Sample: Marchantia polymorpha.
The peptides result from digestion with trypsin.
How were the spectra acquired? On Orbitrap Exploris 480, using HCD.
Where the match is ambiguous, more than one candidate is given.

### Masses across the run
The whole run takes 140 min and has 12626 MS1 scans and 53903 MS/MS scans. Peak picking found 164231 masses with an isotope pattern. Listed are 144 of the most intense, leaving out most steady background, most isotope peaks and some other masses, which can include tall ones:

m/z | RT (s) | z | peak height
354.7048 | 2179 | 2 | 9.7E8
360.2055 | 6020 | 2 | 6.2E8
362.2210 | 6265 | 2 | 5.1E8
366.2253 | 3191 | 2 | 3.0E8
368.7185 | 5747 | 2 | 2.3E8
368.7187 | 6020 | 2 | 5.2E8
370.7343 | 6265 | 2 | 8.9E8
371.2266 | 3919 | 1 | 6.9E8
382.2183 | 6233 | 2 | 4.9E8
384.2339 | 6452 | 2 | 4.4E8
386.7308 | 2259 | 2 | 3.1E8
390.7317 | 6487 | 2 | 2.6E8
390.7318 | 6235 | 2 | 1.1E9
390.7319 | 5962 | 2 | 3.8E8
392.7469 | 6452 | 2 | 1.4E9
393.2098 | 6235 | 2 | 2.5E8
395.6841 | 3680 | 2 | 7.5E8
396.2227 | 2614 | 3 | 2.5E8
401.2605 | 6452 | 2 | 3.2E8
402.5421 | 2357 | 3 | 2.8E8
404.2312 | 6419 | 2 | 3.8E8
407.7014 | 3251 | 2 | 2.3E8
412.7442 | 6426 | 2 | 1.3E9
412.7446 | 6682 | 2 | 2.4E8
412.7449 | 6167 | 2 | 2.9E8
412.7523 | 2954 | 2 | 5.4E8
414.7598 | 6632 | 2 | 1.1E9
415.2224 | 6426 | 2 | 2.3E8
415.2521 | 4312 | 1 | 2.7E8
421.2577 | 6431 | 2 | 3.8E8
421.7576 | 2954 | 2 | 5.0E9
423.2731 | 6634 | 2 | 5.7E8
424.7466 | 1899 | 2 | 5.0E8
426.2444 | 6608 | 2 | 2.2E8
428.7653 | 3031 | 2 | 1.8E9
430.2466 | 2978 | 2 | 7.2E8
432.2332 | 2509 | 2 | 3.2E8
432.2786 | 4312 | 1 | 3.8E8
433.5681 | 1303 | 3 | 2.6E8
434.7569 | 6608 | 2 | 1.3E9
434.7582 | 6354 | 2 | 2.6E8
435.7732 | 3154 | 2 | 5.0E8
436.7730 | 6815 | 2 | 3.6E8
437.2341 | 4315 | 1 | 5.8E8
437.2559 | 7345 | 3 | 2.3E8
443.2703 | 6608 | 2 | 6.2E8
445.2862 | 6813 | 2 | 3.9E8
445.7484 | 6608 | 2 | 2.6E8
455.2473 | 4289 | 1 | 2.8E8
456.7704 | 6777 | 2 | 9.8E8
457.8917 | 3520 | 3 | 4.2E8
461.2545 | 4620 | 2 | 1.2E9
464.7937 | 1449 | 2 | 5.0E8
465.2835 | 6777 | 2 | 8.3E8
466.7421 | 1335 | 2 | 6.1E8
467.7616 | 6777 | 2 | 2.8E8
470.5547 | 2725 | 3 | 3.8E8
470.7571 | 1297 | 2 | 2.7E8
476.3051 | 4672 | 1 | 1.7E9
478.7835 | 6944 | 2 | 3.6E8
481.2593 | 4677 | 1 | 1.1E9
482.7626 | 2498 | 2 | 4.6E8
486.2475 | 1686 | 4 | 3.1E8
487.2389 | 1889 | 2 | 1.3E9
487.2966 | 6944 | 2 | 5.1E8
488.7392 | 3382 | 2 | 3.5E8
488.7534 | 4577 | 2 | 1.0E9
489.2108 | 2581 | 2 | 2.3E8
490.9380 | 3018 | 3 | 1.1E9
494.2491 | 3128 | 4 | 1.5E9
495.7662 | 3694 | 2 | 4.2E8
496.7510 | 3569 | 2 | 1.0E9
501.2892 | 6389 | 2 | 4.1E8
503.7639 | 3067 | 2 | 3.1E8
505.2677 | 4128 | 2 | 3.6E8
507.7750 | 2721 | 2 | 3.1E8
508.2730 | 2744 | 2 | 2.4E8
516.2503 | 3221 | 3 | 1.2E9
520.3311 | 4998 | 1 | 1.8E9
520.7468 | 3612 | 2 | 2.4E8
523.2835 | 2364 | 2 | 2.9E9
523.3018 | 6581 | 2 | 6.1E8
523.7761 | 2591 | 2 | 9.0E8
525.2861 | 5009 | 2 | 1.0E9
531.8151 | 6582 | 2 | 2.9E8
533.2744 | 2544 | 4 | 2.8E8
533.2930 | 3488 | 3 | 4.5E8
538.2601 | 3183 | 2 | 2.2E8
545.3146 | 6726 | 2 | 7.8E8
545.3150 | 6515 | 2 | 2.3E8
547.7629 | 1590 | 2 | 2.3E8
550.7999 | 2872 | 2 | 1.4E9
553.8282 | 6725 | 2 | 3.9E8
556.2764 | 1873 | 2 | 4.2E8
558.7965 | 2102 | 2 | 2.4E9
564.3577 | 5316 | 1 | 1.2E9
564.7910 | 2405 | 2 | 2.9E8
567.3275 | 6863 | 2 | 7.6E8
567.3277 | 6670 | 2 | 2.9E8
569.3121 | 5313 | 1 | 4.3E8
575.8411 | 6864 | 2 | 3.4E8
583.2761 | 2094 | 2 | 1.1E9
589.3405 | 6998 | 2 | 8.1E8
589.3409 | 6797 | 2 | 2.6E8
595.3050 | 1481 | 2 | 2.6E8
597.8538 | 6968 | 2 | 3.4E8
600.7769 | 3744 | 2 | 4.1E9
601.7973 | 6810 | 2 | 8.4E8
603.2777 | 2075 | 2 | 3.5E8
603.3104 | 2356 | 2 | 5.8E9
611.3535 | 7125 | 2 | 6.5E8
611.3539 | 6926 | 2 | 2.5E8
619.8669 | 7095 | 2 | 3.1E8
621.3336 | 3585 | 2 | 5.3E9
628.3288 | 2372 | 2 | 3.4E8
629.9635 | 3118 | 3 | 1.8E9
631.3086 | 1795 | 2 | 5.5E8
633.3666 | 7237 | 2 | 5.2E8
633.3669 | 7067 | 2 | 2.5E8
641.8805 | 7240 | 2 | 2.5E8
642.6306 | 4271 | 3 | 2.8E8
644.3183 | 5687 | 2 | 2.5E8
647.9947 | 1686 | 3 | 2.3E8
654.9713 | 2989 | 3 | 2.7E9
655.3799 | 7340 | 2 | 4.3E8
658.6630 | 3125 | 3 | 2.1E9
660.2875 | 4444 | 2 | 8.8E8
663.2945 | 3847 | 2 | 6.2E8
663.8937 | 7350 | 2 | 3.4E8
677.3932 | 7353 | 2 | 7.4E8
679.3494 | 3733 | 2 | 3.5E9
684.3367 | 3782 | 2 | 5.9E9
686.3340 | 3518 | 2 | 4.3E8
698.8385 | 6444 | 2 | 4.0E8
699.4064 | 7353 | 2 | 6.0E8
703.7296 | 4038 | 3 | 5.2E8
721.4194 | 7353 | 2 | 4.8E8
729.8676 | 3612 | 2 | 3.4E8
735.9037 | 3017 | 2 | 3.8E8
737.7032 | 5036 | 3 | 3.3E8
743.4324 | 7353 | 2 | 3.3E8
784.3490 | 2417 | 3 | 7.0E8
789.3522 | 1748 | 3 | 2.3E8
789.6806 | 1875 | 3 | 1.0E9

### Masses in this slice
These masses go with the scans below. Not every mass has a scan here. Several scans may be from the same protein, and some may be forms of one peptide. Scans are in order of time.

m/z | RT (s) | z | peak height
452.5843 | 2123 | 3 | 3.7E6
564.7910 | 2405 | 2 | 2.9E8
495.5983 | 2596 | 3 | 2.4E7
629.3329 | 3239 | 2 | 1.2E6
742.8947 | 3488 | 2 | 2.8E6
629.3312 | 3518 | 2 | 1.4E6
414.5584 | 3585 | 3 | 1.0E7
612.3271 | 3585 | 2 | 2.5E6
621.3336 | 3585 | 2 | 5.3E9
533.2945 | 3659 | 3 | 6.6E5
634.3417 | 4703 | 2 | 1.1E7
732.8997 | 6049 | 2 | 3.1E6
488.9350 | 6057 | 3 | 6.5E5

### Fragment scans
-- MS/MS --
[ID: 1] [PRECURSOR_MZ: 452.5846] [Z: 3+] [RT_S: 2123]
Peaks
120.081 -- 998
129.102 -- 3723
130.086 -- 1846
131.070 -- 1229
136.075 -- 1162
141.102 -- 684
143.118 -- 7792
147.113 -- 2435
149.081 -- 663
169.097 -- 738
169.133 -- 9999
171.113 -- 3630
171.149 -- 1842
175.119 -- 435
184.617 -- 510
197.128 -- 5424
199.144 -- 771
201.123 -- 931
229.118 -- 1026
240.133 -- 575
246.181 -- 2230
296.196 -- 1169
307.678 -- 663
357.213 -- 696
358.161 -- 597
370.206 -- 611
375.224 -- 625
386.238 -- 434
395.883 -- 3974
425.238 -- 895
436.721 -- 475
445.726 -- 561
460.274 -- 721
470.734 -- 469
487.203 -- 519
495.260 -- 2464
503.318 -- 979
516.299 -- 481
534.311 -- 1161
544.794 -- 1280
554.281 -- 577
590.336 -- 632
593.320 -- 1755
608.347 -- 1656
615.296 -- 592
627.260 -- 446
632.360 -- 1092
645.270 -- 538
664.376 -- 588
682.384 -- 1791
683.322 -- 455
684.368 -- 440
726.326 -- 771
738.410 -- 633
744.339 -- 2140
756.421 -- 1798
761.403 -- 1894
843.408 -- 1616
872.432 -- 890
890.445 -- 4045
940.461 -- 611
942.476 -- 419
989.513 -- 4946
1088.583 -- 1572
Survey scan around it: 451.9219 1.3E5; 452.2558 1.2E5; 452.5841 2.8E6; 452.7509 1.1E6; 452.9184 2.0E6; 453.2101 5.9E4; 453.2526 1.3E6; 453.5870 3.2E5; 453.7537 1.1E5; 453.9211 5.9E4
Best match: VAPVVEEEKEVK, 0.99
Protein: Biotin carboxyl carrier protein of acetyl-CoA carboxylase (AXG93_3932s1090, A0A176VKB0)
Interpreted peaks:
mz,ion
129.102,y_1-H2O
130.086,y_1-NH3
141.102,AP-CO internal
143.118,a_2
147.113,y_1
169.097,AP internal
169.133,PV-CO internal
171.113,b_2
171.149,VV-CO internal
197.128,PV internal
199.144,VV internal
201.123,VE-CO internal
229.118,VE internal
246.181,y_2
296.196,PVV internal
307.678,y_5-H2O^2
357.213,y_3-H2O
358.161,VEE internal
375.224,y_3
395.883,y_10^3
425.238,PVVE internal
436.721,y_7-H2O^2
445.726,y_7^2
487.203,VEEE internal
495.260,y_8^2
503.318,y_4
544.794,y_9^2
554.281,PVVEE internal
593.320,y_10^2
632.360,y_5
683.322,PVVEEE internal
761.403,y_6
872.432,y_7-H2O
890.445,y_7
989.513,y_8
1088.583,y_9

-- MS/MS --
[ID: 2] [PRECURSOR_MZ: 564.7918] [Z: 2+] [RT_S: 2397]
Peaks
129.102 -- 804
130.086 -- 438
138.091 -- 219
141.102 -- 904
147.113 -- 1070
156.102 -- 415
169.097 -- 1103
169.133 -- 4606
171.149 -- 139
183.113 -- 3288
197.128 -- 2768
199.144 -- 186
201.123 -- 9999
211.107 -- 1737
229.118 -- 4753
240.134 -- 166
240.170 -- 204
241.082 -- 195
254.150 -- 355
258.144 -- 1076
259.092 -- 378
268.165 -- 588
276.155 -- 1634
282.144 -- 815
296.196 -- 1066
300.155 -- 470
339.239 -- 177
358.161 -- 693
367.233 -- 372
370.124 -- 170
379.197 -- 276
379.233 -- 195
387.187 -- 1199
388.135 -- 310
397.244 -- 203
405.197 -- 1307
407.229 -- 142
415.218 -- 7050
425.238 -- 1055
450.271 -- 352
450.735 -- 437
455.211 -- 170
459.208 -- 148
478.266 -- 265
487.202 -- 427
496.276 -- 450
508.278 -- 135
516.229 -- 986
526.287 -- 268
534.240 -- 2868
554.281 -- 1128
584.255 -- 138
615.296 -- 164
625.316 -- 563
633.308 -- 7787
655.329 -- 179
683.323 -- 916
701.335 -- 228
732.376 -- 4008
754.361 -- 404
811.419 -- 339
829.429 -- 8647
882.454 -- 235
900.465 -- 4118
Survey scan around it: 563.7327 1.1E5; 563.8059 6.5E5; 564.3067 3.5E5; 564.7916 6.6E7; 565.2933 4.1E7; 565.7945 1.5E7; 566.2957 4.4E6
Best match: EVAPVVEEEK, 0.99
Protein: Biotin carboxyl carrier protein of acetyl-CoA carboxylase (AXG93_3932s1090, A0A176VKB0)
Interpreted peaks:
mz,ion
129.102,y_1-H2O
130.086,y_1-NH3
141.102,AP-CO internal
147.113,y_1
169.097,AP internal
169.133,PV-CO internal
171.149,VV-CO internal
197.128,PV internal
199.144,VV internal
201.123,a_2
211.107,b_2-H2O
229.118,b_2
241.082,EE-H2O internal
258.144,y_2-H2O
259.092,EE internal
268.165,VAP internal
276.155,y_2
282.144,b_3-H2O
296.196,PVV internal
300.155,b_3
358.161,VEE internal
367.233,VAPV internal
370.124,EEE-H2O internal
379.197,b_4-H2O
387.187,y_3-H2O
388.135,EEE internal
405.197,y_3
415.218,y_7^2
425.238,PVVE internal
450.735,y_8^2
478.266,b_5-H2O
487.202,VEEE internal
496.276,b_5
516.229,y_4-H2O
534.240,y_4
554.281,PVVEE internal
615.296,y_5-H2O
633.308,y_5
683.323,PVVEEE internal
732.376,y_6
811.419,y_7-H2O
829.429,y_7
882.454,y_8-H2O
900.465,y_8

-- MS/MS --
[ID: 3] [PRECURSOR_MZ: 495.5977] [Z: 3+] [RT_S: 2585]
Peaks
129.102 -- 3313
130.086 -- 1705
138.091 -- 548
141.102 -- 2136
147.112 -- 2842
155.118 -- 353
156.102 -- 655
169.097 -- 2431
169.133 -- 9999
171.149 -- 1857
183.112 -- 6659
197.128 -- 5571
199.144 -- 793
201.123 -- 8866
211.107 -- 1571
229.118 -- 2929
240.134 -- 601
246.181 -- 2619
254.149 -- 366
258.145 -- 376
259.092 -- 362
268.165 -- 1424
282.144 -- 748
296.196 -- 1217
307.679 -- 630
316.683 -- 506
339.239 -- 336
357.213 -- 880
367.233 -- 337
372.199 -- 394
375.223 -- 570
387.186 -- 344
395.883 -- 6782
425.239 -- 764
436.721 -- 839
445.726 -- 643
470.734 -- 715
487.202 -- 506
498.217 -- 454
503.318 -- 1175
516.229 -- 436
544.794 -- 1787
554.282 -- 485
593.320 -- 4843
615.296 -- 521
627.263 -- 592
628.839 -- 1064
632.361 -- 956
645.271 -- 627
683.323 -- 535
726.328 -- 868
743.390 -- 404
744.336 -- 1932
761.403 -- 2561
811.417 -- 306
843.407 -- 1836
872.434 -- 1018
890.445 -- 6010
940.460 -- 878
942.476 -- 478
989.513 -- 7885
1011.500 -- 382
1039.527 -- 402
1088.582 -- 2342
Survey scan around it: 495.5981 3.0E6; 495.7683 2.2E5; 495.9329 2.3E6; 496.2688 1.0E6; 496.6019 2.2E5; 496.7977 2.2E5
Compared with scan 1, the neutral mass is about 129.04 Da heavier. Shared peaks include scan 1's y_6, y_7, y_7^2, y_8, y_9, y_9^2, y_10^2 and y_10^3.
Best match: EVAPVVEEEKEVK, 0.99
Protein: Biotin carboxyl carrier protein of acetyl-CoA carboxylase (AXG93_3932s1090, A0A176VKB0)
Interpreted peaks:
mz,ion
129.102,y_1-H2O
130.086,y_1-NH3
141.102,AP-CO internal
147.112,y_1
169.097,AP internal
169.133,PV-CO internal
171.149,VV-CO internal
197.128,PV internal
199.144,VV internal
201.123,a_2
211.107,b_2-H2O
229.118,b_2
240.134,EK-H2O internal
246.181,y_2
258.145,EK internal
259.092,EE internal
268.165,VAP internal
282.144,b_3-H2O
296.196,PVV internal
307.679,y_5-H2O^2
316.683,y_5^2
357.213,y_3-H2O
367.233,VAPV internal
372.199,y_6-H2O^2
375.223,y_3
387.186,EEK internal
395.883,y_10^3
425.239,PVVE internal
436.721,y_7-H2O^2
445.726,y_7^2
487.202,VEEE internal
503.318,y_4
516.229,EEEK internal
544.794,y_9^2
554.282,PVVEE internal
593.320,y_10^2
628.839,y_11^2
632.361,y_5
683.323,PVVEEE internal
743.390,y_6-H2O
761.403,y_6
872.434,y_7-H2O
890.445,y_7
989.513,y_8
1088.582,y_9

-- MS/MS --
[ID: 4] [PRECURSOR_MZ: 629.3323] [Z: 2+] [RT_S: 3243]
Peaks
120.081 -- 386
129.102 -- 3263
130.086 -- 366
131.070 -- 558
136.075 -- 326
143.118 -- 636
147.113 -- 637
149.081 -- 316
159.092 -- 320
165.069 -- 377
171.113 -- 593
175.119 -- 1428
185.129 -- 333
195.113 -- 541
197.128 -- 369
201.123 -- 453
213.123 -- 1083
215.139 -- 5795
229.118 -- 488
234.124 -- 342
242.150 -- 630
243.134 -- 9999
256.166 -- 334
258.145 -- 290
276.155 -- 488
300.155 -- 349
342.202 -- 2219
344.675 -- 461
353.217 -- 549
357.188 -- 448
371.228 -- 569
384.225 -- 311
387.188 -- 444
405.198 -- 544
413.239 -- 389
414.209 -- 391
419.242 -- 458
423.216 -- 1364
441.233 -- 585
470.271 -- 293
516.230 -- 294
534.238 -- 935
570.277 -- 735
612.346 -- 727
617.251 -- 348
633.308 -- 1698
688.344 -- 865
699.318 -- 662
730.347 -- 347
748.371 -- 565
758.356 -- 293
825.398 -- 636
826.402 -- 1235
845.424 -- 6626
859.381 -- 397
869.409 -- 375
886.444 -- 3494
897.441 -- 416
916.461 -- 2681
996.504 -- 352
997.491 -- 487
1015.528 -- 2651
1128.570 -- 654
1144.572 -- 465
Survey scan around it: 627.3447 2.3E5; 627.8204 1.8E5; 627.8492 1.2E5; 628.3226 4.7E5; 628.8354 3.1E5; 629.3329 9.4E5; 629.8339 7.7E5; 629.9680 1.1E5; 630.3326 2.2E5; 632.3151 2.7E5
Relative to scan 2, this peptide measures about 129.08 Da heavier. The peaks in common include scan 2's y_1, y_2, y_3, y_4 and y_5.
Best match: LEVAP[Oxidation]VVEEEK, 0.50; or something unlisted, 0.50
Protein: Biotin carboxyl carrier protein of acetyl-CoA carboxylase (AXG93_3932s1090, A0A176VKB0), if the peptide is right
Interpreted peaks:
mz,ion
129.102,y_1-H2O
130.086,y_1-NH3
143.118,VA-CO internal
147.113,y_1
171.113,VA internal
185.129,P[Oxidation]V-CO internal
201.123,EV-CO internal
213.123,P[Oxidation]V internal
215.139,a_2
229.118,EV internal
243.134,b_2
258.145,y_2-H2O
276.155,y_2
300.155,EVA internal
342.202,b_3
387.188,y_3-H2O
405.198,y_3
413.239,b_4
414.209,y_7-H2O^2
423.216,y_7^2
441.233,P[Oxidation]VVE internal
516.230,y_4-H2O
534.238,y_4
570.277,P[Oxidation]VVEE internal
633.308,y_5
699.318,P[Oxidation]VVEEE internal
845.424,y_7
916.461,y_8
1015.528,y_9
1144.572,y_10

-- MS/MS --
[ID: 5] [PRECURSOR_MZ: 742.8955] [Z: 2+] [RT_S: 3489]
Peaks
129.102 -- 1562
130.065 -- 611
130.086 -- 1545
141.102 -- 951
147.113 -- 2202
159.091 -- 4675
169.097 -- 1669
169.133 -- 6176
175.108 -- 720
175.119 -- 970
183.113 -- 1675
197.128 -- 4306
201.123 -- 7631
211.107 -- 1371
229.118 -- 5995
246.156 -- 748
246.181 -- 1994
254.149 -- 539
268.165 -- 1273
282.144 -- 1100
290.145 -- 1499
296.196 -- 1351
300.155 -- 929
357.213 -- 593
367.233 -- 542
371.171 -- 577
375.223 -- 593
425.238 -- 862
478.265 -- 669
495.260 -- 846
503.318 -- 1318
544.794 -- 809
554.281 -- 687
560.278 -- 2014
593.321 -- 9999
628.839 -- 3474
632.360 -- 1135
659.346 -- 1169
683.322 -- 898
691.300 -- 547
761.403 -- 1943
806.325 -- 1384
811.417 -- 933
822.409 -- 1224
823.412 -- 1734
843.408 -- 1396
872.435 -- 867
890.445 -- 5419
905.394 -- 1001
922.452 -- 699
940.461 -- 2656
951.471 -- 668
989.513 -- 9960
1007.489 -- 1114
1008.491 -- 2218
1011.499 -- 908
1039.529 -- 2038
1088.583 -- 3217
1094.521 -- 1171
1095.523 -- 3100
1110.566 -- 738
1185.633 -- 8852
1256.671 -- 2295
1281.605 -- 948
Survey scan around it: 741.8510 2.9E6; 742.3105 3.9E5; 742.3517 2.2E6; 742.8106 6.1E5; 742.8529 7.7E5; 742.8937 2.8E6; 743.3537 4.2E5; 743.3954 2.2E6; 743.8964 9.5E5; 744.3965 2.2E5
Same neutral mass as scan 3, in a different charge state, but 15 min later. Shared peaks include scan 3's y_5, y_6, y_7, y_8, y_9, y_9^2, y_10^2 and y_11^2.
Best match: EVAPVVEEEKEVK, 0.99
Protein: Biotin carboxyl carrier protein of acetyl-CoA carboxylase (AXG93_3932s1090, A0A176VKB0)
Interpreted peaks:
mz,ion
129.102,y_1-H2O
130.086,y_1-NH3
141.102,AP-CO internal
147.113,y_1
169.097,AP internal
169.133,PV-CO internal
197.128,PV internal
201.123,a_2
211.107,b_2-H2O
229.118,b_2
246.181,y_2
268.165,VAP internal
282.144,b_3-H2O
296.196,PVV internal
300.155,b_3
357.213,y_3-H2O
367.233,VAPV internal
375.223,y_3
425.238,PVVE internal
478.265,b_5-H2O
495.260,y_8^2
503.318,y_4
544.794,y_9^2
554.281,PVVEE internal
593.321,y_10^2
628.839,y_11^2
632.360,y_5
683.322,PVVEEE internal
761.403,y_6
872.435,y_7-H2O
890.445,y_7
989.513,y_8
1088.583,y_9
1110.566,b_10
1185.633,y_10
1256.671,y_11

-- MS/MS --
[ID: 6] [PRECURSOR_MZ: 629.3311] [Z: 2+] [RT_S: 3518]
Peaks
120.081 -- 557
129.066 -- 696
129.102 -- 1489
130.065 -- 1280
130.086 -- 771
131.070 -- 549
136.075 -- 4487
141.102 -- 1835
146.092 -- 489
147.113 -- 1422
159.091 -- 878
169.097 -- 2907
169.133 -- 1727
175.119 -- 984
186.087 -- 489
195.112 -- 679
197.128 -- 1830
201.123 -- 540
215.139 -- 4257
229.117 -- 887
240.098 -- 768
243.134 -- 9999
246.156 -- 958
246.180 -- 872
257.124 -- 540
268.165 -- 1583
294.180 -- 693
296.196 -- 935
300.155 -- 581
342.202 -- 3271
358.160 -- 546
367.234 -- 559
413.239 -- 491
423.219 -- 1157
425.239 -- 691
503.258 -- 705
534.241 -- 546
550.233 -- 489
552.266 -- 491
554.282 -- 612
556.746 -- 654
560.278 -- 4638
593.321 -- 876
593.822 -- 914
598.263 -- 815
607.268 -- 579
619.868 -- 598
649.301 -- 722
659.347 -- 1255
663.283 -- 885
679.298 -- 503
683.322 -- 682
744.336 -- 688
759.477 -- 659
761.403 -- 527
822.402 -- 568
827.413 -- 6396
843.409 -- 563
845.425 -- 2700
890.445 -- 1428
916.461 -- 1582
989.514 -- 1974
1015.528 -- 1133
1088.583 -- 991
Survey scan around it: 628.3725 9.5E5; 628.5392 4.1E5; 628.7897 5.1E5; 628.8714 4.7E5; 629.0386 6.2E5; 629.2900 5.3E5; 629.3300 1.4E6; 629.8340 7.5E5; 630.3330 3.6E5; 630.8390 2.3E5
Best match: LEVAP[Oxidation]VVEEEK, 0.35; or something unlisted, 0.65
Protein: Biotin carboxyl carrier protein of acetyl-CoA carboxylase (AXG93_3932s1090, A0A176VKB0), if the peptide is right
Interpreted peaks:
mz,ion
129.102,y_1-H2O
130.086,y_1-NH3
147.113,y_1
215.139,a_2
243.134,b_2
300.155,EVA internal
342.202,b_3
358.160,VEE internal
413.239,b_4
423.219,y_7^2
534.241,y_4
827.413,y_7-H2O
845.425,y_7
916.461,y_8
1015.528,y_9

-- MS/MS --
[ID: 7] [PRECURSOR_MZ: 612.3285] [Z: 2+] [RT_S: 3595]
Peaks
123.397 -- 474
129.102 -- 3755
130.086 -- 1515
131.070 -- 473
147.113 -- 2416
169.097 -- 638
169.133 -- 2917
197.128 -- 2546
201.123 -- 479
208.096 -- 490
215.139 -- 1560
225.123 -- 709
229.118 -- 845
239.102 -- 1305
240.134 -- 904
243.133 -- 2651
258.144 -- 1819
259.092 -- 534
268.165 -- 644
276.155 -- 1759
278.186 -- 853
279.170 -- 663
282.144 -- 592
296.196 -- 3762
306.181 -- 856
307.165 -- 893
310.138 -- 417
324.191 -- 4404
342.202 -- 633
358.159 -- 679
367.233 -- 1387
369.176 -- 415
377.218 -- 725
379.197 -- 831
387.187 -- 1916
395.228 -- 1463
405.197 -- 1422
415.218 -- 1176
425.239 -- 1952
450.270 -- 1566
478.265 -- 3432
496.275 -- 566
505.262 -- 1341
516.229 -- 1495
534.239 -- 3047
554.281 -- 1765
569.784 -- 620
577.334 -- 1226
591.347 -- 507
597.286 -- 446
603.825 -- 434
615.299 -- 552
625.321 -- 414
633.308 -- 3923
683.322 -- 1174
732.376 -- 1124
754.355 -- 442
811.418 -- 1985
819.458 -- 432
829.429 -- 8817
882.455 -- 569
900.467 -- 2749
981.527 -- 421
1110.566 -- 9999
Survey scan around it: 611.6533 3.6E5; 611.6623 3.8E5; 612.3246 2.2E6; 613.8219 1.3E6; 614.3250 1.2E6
Compared with scan 2, the neutral mass is about 95.07 Da heavier. Shared peaks include that scan's y_2, y_3, y_4, y_5, y_6, y_7, y_7^2 and y_8. Moved by the same mass: scan 2's b_2 to 324.191 (b_3 here), b_3 to 395.228 (b_4 here), b_5 to 591.347 (b_6 here).
Best match: LE[Dehydrated]VAPVVEEEK, 0.55; or something unlisted, 0.45
Protein: Biotin carboxyl carrier protein of acetyl-CoA carboxylase (AXG93_3932s1090, A0A176VKB0), if the peptide is right
Interpreted peaks:
mz,ion
129.102,y_1-H2O
130.086,y_1-NH3
147.113,y_1
169.097,AP internal
197.128,a_2
201.123,VE-CO internal
225.123,b_2
229.118,VE internal
258.144,y_2-H2O
259.092,EE internal
268.165,VAP internal
276.155,y_2
282.144,E[Dehydrated]VA internal
296.196,a_3
306.181,b_3-H2O
324.191,b_3
358.159,VEE internal
367.233,a_4
377.218,b_4-H2O
379.197,E[Dehydrated]VAP internal
387.187,y_3-H2O
395.228,b_4
405.197,y_3
415.218,y_7^2
425.239,PVVE internal
516.229,y_4-H2O
534.239,y_4
554.281,PVVEE internal
591.347,b_6
615.299,y_5-H2O
633.308,y_5
683.322,PVVEEE internal
732.376,y_6
811.418,y_7-H2O
819.458,b_8
829.429,y_7
882.455,y_8-H2O
900.467,y_8
981.527,y_9-H2O
1110.566,y_10

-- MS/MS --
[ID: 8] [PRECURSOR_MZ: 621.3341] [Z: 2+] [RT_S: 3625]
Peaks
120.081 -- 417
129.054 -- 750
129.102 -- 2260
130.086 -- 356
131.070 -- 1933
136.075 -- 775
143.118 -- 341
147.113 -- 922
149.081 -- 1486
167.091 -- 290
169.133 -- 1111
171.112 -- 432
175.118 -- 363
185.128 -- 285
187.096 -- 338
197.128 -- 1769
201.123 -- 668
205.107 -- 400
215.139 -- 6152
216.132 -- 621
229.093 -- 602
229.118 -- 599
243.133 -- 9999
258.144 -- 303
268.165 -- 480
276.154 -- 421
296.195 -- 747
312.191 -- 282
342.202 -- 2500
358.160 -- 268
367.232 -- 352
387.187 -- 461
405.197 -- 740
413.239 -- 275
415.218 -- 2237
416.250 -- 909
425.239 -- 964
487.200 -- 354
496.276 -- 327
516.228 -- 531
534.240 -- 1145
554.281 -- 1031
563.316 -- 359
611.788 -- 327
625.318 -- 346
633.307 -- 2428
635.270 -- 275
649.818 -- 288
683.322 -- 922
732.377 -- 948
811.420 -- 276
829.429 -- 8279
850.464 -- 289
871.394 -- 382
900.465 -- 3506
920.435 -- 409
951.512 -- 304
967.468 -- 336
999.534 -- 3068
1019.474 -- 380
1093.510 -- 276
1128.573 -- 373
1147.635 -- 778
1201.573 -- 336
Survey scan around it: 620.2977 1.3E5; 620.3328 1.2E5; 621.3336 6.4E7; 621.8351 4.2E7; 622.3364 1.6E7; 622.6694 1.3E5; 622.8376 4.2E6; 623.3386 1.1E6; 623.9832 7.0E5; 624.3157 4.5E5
Against scan 2, this peptide measures about 113.08 Da heavier. Recurring here: scan 2's y_2, y_3, y_4, y_5, y_6, y_7, y_7^2 and y_8. Shifted by that mass: scan 2's b_2 to 342.202 (b_3 here), b_3 to 413.239 (b_4 here).
Best match: LEVAPVVEEEK, 0.99
Protein: Biotin carboxyl carrier protein of acetyl-CoA carboxylase (AXG93_3932s1090, A0A176VKB0)
Interpreted peaks:
mz,ion
129.102,y_1-H2O
130.086,y_1-NH3
143.118,VA-CO internal
147.113,y_1
169.133,PV-CO internal
171.112,VA internal
197.128,PV internal
201.123,EV-CO internal
215.139,a_2
229.118,EV internal
243.133,b_2
258.144,y_2-H2O
268.165,VAP internal
276.154,y_2
296.195,PVV internal
342.202,b_3
358.160,VEE internal
367.232,VAPV internal
387.187,y_3-H2O
405.197,y_3
413.239,b_4
415.218,y_7^2
425.239,PVVE internal
487.200,VEEE internal
516.228,y_4-H2O
534.240,y_4
554.281,PVVEE internal
633.307,y_5
683.322,PVVEEE internal
732.377,y_6
811.420,y_7-H2O
829.429,y_7
900.465,y_8
999.534,y_9
1128.573,y_10

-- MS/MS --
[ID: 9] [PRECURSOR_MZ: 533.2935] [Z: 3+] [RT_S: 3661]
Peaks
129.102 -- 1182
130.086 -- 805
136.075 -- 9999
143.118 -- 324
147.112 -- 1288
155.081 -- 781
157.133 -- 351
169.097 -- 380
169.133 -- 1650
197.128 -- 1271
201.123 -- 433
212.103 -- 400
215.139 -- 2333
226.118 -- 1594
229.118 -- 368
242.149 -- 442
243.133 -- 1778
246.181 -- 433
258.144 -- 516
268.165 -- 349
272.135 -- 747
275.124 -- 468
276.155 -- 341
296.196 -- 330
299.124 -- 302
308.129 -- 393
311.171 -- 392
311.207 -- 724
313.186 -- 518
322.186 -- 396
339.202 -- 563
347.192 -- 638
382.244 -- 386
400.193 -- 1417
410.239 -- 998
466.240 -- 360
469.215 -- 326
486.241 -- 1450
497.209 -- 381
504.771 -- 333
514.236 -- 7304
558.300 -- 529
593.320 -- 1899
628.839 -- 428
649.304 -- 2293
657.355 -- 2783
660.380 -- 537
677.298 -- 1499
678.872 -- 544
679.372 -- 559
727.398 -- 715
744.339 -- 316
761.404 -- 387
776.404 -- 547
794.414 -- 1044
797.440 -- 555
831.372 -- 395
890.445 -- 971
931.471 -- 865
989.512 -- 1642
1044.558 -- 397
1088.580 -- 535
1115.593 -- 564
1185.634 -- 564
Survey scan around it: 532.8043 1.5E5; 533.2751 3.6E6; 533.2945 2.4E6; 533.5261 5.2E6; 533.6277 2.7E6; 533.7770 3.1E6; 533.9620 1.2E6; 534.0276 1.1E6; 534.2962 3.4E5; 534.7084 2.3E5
Against scan 5, the neutral mass is about 113.08 Da heavier. Shared peaks include scan 5's y_2, y_6, y_7, y_8, y_9, y_10, y_10^2 and y_11^2.
Best match: LEVAPVVEEEKEVK, 0.99
Protein: Biotin carboxyl carrier protein of acetyl-CoA carboxylase (AXG93_3932s1090, A0A176VKB0)
Interpreted peaks:
mz,ion
129.102,y_1-H2O
130.086,y_1-NH3
147.112,y_1
215.139,a_2
243.133,b_2
246.181,y_2
593.320,y_10^2
628.839,y_11^2
761.404,y_6
890.445,y_7
989.512,y_8
1088.580,y_9
1185.634,y_10
Likely also present: RDQNYPGAIAIHHPNVAEK, 4+, precursor 533.27. Ions: b_2 272.135, y_2 276.155, y_3 347.192, b_3 400.193, b_4 514.236, y_6 657.355, b_5 677.298, y_7 794.414, b_7 831.372, y_8 931.471, y_9 1044.558, y_10 1115.593

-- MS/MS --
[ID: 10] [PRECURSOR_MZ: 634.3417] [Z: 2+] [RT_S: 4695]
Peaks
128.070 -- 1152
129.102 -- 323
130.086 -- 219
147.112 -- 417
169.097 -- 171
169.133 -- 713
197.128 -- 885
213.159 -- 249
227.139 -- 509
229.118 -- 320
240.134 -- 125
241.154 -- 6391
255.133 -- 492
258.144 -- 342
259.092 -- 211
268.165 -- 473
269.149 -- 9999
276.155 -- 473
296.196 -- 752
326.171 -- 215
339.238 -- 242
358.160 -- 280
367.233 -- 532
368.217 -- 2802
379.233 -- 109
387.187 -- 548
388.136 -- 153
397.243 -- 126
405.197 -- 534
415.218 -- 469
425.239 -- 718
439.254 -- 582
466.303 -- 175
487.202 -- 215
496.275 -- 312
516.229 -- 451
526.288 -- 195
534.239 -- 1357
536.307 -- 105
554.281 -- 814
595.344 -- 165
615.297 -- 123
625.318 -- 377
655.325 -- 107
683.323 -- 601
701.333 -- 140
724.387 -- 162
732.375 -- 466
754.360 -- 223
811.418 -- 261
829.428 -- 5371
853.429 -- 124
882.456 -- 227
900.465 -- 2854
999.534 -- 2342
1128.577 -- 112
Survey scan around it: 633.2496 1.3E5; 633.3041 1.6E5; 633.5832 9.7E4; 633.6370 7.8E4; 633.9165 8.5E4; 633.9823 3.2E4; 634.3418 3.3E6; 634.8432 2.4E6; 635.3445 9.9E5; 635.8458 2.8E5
Relative to scan 8, this peptide measures about 26.02 Da heavier. The peaks in common include scan 8's y_3, y_4, y_6, y_7, y_7^2, y_8, y_9 and y_10. Shifted by that mass: scan 8's b_2 to 269.149, b_3 to 368.217, b_4 to 439.254.
Best match: [Delta:H(2)C(2)]-LEVAPVVEEEK, 0.90
Protein: Biotin carboxyl carrier protein of acetyl-CoA carboxylase (AXG93_3932s1090, A0A176VKB0)
Interpreted peaks:
mz,ion
129.102,y_1-H2O
130.086,y_1-NH3
147.112,y_1
169.097,AP internal
169.133,PV-CO internal
197.128,PV internal
229.118,EV internal
241.154,a_2
258.144,y_2-H2O
259.092,EE internal
268.165,VAP internal
269.149,b_2
276.155,y_2
296.196,PVV internal
358.160,VEE internal
367.233,VAPV internal
368.217,b_3
387.187,y_3-H2O
388.136,EEE internal
405.197,y_3
415.218,y_7^2
425.239,PVVE internal
439.254,b_4
487.202,VEEE internal
516.229,y_4-H2O
534.239,y_4
536.307,b_5
554.281,PVVEE internal
615.297,y_5-H2O
683.323,PVVEEE internal
732.375,y_6
811.418,y_7-H2O
829.428,y_7
882.456,y_8-H2O
900.465,y_8
999.534,y_9
1128.577,y_10

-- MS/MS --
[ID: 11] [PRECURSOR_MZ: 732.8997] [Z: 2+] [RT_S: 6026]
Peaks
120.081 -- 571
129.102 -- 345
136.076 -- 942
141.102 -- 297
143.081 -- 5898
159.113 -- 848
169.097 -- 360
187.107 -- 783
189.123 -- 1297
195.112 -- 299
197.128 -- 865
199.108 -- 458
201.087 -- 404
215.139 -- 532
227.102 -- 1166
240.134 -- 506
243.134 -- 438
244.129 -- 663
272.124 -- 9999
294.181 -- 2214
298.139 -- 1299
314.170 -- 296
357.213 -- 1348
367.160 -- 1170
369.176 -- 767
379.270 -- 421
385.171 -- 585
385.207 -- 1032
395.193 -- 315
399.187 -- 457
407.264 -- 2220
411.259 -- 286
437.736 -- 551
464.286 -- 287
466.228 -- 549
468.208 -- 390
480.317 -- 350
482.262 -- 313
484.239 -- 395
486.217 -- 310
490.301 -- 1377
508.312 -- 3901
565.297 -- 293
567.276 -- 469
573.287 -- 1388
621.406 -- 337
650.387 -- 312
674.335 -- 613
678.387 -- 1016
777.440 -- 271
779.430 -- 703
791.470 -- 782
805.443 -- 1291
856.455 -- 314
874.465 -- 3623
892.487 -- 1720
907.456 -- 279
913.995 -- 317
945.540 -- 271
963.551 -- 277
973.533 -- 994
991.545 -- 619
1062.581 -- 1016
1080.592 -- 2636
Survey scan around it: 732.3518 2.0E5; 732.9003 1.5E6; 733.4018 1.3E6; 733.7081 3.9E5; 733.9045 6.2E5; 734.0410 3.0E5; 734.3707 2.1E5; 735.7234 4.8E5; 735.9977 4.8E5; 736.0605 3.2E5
Best match: AAEIPPVLTPEASVA, 0.99
Protein: Biotin carboxyl carrier protein of acetyl-CoA carboxylase (AXG93_3932s1090, A0A176VKB0)
Interpreted peaks:
mz,ion
143.081,b_2
189.123,y_2
244.129,a_3
272.124,b_3
294.181,PPV internal
298.139,PEA internal
314.170,AEI internal
357.213,a_4
385.171,PEAS internal
385.207,b_4
399.187,TPEA internal
407.264,IPPV internal
411.259,PVLT internal
482.262,b_5
484.239,PEASV internal
508.312,PPVLT internal
573.287,y_6
650.387,a_7
674.335,y_7
678.387,b_7
791.470,b_8
1062.581,y_11-H2O
1080.592,y_11

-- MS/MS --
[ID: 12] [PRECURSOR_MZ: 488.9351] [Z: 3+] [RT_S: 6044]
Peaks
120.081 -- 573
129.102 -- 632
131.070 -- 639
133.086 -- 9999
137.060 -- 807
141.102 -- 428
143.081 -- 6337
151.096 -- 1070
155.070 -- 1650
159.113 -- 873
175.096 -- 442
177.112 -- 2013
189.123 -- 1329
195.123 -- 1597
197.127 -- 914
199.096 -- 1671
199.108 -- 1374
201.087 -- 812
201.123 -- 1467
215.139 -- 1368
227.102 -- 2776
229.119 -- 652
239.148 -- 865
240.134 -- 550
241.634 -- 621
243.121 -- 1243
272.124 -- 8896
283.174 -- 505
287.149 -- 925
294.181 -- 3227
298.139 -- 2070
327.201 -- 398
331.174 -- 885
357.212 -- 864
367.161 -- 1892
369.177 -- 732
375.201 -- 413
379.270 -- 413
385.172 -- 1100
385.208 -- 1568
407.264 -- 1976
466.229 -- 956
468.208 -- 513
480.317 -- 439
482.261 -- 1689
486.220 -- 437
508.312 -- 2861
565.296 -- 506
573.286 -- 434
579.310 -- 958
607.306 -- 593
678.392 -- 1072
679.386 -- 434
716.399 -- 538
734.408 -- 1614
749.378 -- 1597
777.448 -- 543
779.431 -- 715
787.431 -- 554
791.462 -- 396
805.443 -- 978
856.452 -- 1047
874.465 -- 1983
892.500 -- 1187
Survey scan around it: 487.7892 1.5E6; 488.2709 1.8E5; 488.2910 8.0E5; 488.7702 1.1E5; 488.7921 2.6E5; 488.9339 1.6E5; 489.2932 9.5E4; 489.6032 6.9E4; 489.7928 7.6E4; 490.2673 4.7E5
Same neutral mass as scan 11, at another charge and at about the same time. Recurring here: that scan's b_2, b_3, b_4, b_5, b_7, b_8, y_2 and y_6.
Best match: AAEIPPVLTPEASVA, 0.99
Protein: Biotin carboxyl carrier protein of acetyl-CoA carboxylase (AXG93_3932s1090, A0A176VKB0)
Interpreted peaks:
mz,ion
143.081,b_2
189.123,y_2
272.124,b_3
294.181,PPV internal
298.139,PEA internal
357.212,a_4
385.172,PEAS internal
385.208,b_4
407.264,IPPV internal
482.261,b_5
508.312,PPVLT internal
573.286,y_6
579.310,b_6
678.392,b_7
787.431,y_8
791.462,b_8
892.500,b_9

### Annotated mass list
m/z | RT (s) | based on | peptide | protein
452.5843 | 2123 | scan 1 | VAPVVEEEKEVK | Biotin carboxyl carrier protein of acetyl-CoA carboxylase (A0A176VKB0)
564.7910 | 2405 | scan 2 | EVAPVVEEEK | Biotin carboxyl carrier protein of acetyl-CoA carboxylase (A0A176VKB0)
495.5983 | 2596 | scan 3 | EVAPVVEEEKEVK | Biotin carboxyl carrier protein of acetyl-CoA carboxylase (A0A176VKB0)
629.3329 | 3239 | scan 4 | LEVAP[Oxidation]VVEEEK (uncertain) | Biotin carboxyl carrier protein of acetyl-CoA carboxylase (A0A176VKB0), if the peptide is right
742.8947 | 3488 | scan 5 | EVAPVVEEEKEVK | Biotin carboxyl carrier protein of acetyl-CoA carboxylase (A0A176VKB0)
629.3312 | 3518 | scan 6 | LEVAP[Oxidation]VVEEEK (only a guess) | Biotin carboxyl carrier protein of acetyl-CoA carboxylase (A0A176VKB0), if the peptide is right
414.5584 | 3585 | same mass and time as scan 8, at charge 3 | LEVAPVVEEEK | Biotin carboxyl carrier protein of acetyl-CoA carboxylase (A0A176VKB0)
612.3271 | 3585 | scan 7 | LE[Dehydrated]VAPVVEEEK (uncertain) | Biotin carboxyl carrier protein of acetyl-CoA carboxylase (A0A176VKB0), if the peptide is right
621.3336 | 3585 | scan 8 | LEVAPVVEEEK | Biotin carboxyl carrier protein of acetyl-CoA carboxylase (A0A176VKB0)
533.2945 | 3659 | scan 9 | LEVAPVVEEEKEVK | Biotin carboxyl carrier protein of acetyl-CoA carboxylase (A0A176VKB0)
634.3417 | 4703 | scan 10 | [Delta:H(2)C(2)]-LEVAPVVEEEK | Biotin carboxyl carrier protein of acetyl-CoA carboxylase (A0A176VKB0)
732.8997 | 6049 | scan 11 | AAEIPPVLTPEASVA | Biotin carboxyl carrier protein of acetyl-CoA carboxylase (A0A176VKB0)
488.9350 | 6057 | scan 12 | AAEIPPVLTPEASVA | Biotin carboxyl carrier protein of acetyl-CoA carboxylase (A0A176VKB0)

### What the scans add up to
- Scans 1, 2, 3, 5, 8, 9, 10, 11 and 12: 6 peptides of Biotin carboxyl carrier protein of acetyl-CoA carboxylase (AXG93_3932s1090, A0A176VKB0). These scans cover residues 72-100 of its 275 residues. Scans 4, 6 and 7 may belong here too.